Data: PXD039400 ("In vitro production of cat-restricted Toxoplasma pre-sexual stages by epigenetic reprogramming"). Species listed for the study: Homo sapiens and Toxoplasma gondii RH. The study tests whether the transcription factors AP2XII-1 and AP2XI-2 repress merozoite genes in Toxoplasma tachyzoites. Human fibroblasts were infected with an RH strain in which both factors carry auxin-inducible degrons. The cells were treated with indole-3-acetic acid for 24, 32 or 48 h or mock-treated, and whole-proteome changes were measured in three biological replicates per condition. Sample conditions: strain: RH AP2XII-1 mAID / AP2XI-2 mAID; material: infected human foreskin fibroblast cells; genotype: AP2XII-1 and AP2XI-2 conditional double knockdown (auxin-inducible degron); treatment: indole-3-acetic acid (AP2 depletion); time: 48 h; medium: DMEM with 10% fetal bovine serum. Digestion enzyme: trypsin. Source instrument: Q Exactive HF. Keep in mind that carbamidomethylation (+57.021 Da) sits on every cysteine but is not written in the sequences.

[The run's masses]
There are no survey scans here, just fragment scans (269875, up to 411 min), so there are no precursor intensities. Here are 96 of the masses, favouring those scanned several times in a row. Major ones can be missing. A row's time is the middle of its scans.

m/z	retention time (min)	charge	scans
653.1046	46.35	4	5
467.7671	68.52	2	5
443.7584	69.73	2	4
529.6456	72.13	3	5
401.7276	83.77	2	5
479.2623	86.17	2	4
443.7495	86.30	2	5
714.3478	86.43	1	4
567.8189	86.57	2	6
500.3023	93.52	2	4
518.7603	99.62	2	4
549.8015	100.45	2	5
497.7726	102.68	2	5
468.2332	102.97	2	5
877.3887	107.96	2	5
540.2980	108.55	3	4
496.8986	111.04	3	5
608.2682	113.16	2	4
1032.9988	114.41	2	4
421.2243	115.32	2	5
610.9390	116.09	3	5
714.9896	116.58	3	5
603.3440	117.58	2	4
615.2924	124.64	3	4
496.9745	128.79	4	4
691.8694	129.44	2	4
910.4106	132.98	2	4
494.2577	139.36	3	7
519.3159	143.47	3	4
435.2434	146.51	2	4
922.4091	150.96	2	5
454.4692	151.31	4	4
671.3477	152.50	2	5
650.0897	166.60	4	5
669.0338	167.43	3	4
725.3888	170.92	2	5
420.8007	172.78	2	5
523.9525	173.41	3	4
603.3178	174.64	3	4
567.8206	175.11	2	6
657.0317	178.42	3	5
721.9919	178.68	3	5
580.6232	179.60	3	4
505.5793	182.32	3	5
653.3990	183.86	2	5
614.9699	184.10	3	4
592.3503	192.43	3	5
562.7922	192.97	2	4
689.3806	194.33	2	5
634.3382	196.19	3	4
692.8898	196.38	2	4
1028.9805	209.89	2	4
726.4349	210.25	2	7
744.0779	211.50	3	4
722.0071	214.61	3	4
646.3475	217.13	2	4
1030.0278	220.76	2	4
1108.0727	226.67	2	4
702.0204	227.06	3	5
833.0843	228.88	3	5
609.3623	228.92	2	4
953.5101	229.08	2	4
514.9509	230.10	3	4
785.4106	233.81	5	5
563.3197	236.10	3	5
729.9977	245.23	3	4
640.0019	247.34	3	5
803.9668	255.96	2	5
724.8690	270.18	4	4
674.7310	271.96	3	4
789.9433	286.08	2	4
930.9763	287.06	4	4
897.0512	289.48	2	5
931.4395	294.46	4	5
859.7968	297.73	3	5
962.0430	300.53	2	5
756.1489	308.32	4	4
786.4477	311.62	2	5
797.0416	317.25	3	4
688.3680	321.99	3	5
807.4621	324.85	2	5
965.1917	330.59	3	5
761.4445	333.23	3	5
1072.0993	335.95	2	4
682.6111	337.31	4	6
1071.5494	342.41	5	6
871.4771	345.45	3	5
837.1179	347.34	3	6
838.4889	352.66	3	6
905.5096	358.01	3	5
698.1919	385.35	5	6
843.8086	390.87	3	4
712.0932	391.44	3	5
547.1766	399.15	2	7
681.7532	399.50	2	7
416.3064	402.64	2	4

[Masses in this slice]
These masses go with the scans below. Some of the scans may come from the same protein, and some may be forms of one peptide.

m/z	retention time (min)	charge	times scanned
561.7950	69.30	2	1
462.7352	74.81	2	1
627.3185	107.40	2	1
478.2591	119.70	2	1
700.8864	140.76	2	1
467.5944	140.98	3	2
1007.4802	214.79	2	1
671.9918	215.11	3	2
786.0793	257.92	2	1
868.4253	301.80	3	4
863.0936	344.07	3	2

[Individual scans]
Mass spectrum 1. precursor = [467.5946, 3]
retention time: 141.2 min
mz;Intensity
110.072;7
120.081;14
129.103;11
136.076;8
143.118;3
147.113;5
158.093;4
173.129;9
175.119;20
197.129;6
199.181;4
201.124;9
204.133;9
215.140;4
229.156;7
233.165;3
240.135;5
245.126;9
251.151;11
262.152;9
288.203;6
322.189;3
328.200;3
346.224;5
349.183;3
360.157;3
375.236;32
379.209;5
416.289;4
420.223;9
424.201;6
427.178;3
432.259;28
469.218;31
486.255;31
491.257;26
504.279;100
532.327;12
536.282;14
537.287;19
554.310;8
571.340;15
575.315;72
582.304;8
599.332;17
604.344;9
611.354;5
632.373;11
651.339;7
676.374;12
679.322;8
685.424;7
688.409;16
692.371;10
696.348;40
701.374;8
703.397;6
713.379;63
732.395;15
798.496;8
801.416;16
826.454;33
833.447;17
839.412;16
Rank 1: KGWNLNLAEISR (0.99)
Matched peaks: 175.119: y1; 262.152: y2; 375.236: y3; 504.279: y4; 575.315: y5; 599.332: b5; 713.379: b6; 826.454: b7; 158.093: y1-NH3; 245.126: y2-NH3; 469.218: b4-NH3; 582.304: b5-NH3; 696.348: b6-NH3; 571.340: a5; 173.129: internal-IS-CO; 201.124: internal-IS

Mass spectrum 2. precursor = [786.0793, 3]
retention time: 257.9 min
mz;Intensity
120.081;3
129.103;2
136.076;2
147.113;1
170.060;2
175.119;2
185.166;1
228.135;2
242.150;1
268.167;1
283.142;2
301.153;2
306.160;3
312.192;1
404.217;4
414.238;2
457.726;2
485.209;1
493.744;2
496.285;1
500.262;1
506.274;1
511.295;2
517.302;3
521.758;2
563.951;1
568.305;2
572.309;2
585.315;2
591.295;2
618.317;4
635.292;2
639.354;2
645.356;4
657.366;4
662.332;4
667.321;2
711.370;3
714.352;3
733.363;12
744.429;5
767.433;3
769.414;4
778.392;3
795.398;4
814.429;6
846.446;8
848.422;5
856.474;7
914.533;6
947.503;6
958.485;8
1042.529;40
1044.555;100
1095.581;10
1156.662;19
Rank 1: WTVQQAAEAGVAVPTIAAGLDMR isolated at M+1 (0.99)
Matched peaks: 175.119: y1; 306.160: y2; 591.295: y5; 662.332: y6; 733.363: y7; 846.446: y8; 947.503: y9; 1044.555: y10; 572.309: y11^2; 657.366: y13^2; 714.352: b6; 228.135: internal-VQ; 242.150: internal-AGL; 268.167: internal-AVP; 312.192: internal-PTI

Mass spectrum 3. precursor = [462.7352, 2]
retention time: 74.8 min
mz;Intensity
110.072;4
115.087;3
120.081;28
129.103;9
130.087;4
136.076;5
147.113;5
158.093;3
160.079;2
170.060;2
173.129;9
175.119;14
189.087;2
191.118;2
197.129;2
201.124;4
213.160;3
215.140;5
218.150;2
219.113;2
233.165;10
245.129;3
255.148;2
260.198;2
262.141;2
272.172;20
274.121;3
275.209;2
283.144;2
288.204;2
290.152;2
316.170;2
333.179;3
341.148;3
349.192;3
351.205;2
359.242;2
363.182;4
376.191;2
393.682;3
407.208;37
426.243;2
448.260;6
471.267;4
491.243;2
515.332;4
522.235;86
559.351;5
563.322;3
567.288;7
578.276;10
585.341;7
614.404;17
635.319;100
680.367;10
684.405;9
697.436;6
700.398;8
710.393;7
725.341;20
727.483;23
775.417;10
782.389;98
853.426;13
Rank 1: AAFLDTMR (0.99)
Matched peaks: 175.119: y1; 407.208: y3; 522.235: y4; 635.319: y5; 782.389: y6; 853.426: y7; 290.152: b3; 158.093: y1-NH3; 115.087: a2; 191.118: internal-AF-CO; 219.113: internal-AF; 120.081: immonium F

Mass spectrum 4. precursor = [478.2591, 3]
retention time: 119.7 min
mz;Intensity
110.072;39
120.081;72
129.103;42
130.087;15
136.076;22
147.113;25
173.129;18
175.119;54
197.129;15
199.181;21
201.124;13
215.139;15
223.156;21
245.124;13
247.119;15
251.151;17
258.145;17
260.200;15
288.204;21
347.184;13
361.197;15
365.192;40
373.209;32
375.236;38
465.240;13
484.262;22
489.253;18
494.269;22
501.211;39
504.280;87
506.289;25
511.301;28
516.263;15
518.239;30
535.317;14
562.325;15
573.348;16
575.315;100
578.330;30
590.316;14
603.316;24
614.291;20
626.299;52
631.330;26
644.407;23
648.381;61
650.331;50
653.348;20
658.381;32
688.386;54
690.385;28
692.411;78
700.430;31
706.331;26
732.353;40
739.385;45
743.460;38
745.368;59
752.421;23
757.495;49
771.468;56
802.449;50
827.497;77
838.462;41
Compared with scan 1, this peptide measures about 31.99 Da heavier. The peaks in common include that scan's y1, y3, y4 and y5. Moved by the same mass: scan 1's b5 to 631.330, b6 to 745.368.
Rank 1: KGW(diox)NLNLAEISR (0.85)
Matched peaks: 175.119: y1; 375.236: y3; 504.280: y4; 575.315: y5; 802.449: y7; 518.239: b4; 631.330: b5; 745.368: b6; 465.240: b8^2; 245.124: y2-NH3; 506.289: y9-H2O^2; 501.211: b4-NH3; 614.291: b5-NH3

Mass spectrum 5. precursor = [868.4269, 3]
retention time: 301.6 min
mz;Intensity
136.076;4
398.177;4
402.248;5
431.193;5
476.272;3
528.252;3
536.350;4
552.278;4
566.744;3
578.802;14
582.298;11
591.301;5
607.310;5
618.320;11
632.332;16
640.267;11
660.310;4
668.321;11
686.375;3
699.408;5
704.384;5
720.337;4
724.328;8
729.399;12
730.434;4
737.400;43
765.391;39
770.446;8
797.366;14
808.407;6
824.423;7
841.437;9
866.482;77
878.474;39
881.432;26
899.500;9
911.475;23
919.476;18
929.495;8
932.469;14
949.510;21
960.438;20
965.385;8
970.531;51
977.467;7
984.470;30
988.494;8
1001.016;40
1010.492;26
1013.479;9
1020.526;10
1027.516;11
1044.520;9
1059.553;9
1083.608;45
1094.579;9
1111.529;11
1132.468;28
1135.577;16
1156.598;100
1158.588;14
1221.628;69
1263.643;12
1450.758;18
Rank 1: M(ox)VHNGIEYGDM(ox)QLIAEAYYLLK (0.99)
Matched peaks: 536.350: y4; 699.408: y5; 770.446: y6; 899.500: y7; 970.531: y8; 1083.608: y9; 668.321: b6; 797.366: b7; 960.438: b8; 1132.468: b10; 566.744: b10^2; 640.267: b11^2; 1044.520: y18-H2O^2; 398.177: internal-AYY; 136.076: immonium Y
Another precursor seems to contribute: RTM(ox)DVPPTIHVPLPPTSYPAFDAAIFTDIGGR, charge 4, m/z 867.95; its peaks: 402.248: y4; 618.320: y6; 765.391: y7; 878.474: y8; 949.510: y9; 1135.577: y11

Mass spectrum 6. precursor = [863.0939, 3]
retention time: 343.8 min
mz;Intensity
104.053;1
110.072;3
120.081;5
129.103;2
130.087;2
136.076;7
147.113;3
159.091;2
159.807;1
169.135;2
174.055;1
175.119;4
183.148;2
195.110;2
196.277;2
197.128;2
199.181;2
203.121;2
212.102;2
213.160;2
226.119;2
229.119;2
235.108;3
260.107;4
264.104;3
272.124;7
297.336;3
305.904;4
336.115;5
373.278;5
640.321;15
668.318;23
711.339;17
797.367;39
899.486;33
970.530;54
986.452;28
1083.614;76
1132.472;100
Against scan 5, this peptide measures about 16.00 Da lighter. Recurring here: scan 5's b6, b7, b10, y7, y8 and y9.
Rank 1: M(ox)VHNGIEYGDMQLIAEAYYLLK (0.90)
Matched peaks: 147.113: y1; 373.278: y3; 899.486: y7; 970.530: y8; 1083.614: y9; 668.318: b6; 797.367: b7; 1132.472: b10; 129.103: y1-H2O; 130.087: y1-NH3; 640.321: a6; 235.108: internal-AY; 260.107: internal-MQ; 272.124: internal-AEA; 104.053: immonium M; 110.072: immonium H; 136.076: immonium Y

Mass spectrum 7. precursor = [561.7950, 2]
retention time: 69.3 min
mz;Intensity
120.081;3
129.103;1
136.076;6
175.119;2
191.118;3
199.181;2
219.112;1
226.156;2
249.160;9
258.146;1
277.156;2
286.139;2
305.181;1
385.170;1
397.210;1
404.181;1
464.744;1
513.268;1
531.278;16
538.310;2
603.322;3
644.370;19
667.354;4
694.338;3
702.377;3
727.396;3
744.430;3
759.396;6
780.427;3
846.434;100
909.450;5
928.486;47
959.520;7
Rank 1: YISDNIELR (0.99)
Matched peaks: 175.119: y1; 644.370: y5; 759.396: y6; 846.434: y7; 959.520: y8; 277.156: b2; 249.160: a2; 136.076: immonium Y

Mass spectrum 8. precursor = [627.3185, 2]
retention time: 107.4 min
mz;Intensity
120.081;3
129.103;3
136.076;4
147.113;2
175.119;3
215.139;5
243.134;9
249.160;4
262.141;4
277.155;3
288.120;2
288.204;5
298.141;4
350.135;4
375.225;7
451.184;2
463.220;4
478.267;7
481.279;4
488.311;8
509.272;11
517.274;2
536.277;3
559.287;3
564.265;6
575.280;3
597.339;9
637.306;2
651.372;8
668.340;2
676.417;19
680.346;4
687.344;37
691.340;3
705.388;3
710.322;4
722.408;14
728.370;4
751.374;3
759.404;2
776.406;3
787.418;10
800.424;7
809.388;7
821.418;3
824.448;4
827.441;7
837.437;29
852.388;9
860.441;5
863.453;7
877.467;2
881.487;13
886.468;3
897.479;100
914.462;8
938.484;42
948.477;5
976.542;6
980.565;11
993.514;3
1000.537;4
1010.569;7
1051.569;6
Rank 1: DSLTDAYLLDK (0.99)
Matched peaks: 147.113: y1; 262.141: y2; 375.225: y3; 488.311: y4; 651.372: y5; 722.408: y6; 837.437: y7; 938.484: y8; 1051.569: y9; 129.103: y1-H2O; 705.388: y6-NH3; 298.141: b3-H2O; 288.120: internal-TDA; 350.135: internal-DAY; 451.184: internal-TDAY; 463.220: internal-DAYL; 136.076: immonium Y
Another precursor seems to contribute: IEIPLPNETAR, charge 2, m/z 626.85; its peaks: 175.119: y1; 243.134: b2; 687.344: y6; 800.424: y7; 897.479: y8; 1010.569: y9

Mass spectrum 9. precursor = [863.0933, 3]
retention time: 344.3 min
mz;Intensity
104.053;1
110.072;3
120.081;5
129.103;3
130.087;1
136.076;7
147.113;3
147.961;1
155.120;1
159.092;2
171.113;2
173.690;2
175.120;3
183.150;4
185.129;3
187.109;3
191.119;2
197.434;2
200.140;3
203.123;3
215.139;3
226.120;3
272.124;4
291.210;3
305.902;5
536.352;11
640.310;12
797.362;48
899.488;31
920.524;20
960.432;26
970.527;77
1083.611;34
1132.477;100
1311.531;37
The same precursor as scan 6. The peaks in common include that scan's b7, b10, y1, y7, y8 and y9.
Rank 1: M(ox)VHNGIEYGDMQLIAEAYYLLK (0.90)
Matched peaks: 147.113: y1; 899.488: y7; 970.527: y8; 1083.611: y9; 797.362: b7; 960.432: b8; 1132.477: b10; 129.103: y1-H2O; 130.087: y1-NH3; 171.113: internal-GI; 185.129: internal-IA; 272.124: internal-AEA; 104.053: immonium M; 110.072: immonium H; 136.076: immonium Y

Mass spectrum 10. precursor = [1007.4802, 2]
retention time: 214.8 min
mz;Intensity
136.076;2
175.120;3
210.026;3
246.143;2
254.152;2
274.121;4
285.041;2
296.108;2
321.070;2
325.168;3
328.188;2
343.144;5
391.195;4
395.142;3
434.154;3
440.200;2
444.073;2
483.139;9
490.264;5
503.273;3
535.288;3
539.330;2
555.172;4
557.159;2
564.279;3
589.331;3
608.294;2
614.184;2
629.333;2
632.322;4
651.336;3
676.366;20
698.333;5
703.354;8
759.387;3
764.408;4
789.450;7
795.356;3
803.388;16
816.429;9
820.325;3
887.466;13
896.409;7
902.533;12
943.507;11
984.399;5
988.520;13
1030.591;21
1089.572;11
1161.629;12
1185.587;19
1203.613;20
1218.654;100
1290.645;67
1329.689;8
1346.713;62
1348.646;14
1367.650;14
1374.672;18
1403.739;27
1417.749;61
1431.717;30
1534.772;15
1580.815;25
Rank 1: ICCYAQGMQLLSVVSER (0.99)
Matched peaks: 175.120: y1; 391.195: y3; 490.264: y4; 589.331: y5; 676.366: y6; 789.450: y7; 902.533: y8; 1030.591: y9; 1161.629: y10; 1218.654: y11; 1346.713: y12; 1417.749: y13; 1580.815: y14; 274.121: b2; 434.154: b3; 1329.689: y12-NH3; 321.070: internal-CC; 395.142: internal-CYA; 555.172: internal-CCYA; 136.076: immonium Y

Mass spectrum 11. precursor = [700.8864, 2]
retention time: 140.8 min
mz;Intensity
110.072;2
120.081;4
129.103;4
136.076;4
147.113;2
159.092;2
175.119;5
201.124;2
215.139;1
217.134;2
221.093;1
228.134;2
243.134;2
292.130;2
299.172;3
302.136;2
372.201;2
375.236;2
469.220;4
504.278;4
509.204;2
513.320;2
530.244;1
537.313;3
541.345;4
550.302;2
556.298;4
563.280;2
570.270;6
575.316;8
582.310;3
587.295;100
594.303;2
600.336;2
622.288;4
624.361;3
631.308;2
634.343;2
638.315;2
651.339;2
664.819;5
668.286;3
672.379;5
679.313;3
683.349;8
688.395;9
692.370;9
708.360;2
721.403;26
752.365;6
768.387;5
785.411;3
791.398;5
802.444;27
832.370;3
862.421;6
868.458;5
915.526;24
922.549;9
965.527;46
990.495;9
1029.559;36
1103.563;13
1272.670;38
Same neutral mass as scan 1, in a different charge state and at about the same time. Shared peaks include scan 1's y1, y3, y4 and y5.
Rank 1: KGWNLNLAEISR (0.99)
Matched peaks: 175.119: y1; 375.236: y3; 504.278: y4; 575.316: y5; 688.395: y6; 802.444: y7; 915.526: y8; 1029.559: y9; 1272.670: y11; 372.201: b3; 785.411: y7-NH3; 469.220: b4-NH3; 582.310: b5-NH3; 692.370: precursor-NH3^2; 299.172: internal-NLA; 159.092: immonium W

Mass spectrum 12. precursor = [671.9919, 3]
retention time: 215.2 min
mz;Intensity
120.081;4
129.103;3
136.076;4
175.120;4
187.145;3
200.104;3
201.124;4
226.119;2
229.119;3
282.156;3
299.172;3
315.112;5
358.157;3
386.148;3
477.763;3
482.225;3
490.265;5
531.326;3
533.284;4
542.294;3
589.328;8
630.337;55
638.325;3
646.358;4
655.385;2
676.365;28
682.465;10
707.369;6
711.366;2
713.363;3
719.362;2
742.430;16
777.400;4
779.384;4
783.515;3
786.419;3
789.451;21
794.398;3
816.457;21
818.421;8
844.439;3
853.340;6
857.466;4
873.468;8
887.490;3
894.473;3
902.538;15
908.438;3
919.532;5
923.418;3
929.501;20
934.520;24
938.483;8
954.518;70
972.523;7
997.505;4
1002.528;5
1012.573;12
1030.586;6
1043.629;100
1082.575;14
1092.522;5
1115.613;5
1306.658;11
The same neutral mass as scan 10, at another charge and at about the same time. Recurring here: scan 10's y1, y4, y5, y6, y7, y8 and y9.
Rank 1: ICCYAQGMQLLSVVSER (0.99)
Matched peaks: 175.120: y1; 490.265: y4; 589.328: y5; 676.365: y6; 789.451: y7; 902.538: y8; 1030.586: y9; 853.340: b7; 1012.573: y9-H2O; 136.076: immonium Y
Another precursor seems to contribute: QAVPYTPLALLR, charge 2, m/z 671.40; its peaks: 200.104: b2; 299.172: b3; 682.465: y6; 783.515: y7; 1043.629: y9

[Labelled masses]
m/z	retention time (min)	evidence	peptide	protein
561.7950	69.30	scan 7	YISDNIELR	6-phosphogluconate dehydrogenase, decarboxylating (B9Q3G7)
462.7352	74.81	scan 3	AAFLDTMR	6-phosphogluconate dehydrogenase, decarboxylating (B9Q3G7)
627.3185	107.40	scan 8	DSLTDAYLLDK	6-phosphogluconate dehydrogenase, decarboxylating (B9Q3G7)
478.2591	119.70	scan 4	KGW(diox)NLNLAEISR	6-phosphogluconate dehydrogenase, decarboxylating (B9Q3G7)
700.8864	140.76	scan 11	KGWNLNLAEISR	6-phosphogluconate dehydrogenase, decarboxylating (B9Q3G7)
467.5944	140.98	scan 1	KGWNLNLAEISR	6-phosphogluconate dehydrogenase, decarboxylating (B9Q3G7)
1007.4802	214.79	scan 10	ICCYAQGMQLLSVVSER	6-phosphogluconate dehydrogenase, decarboxylating (B9Q3G7)
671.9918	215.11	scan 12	ICCYAQGMQLLSVVSER	6-phosphogluconate dehydrogenase, decarboxylating (B9Q3G7)
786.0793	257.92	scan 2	WTVQQAAEAGVAVPTIAAGLDMR isolated at M+1	6-phosphogluconate dehydrogenase, decarboxylating (B9Q3G7)
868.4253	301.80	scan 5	M(ox)VHNGIEYGDM(ox)QLIAEAYYLLK	6-phosphogluconate dehydrogenase, decarboxylating (B9Q3G7)
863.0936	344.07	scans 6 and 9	M(ox)VHNGIEYGDMQLIAEAYYLLK	6-phosphogluconate dehydrogenase, decarboxylating (B9Q3G7)

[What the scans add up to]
- Scans 1, 2, 3, 4, 5, 6, 7, 8, 9, 10, 11 and 12: 7 peptides of 6-phosphogluconate dehydrogenase, decarboxylating (BN1205_069740, B9Q3G7, Toxoplasma gondii). These scans cover residues 203-224, 262-272, 285-316, 353-381 and 391-398 of its 505 residues.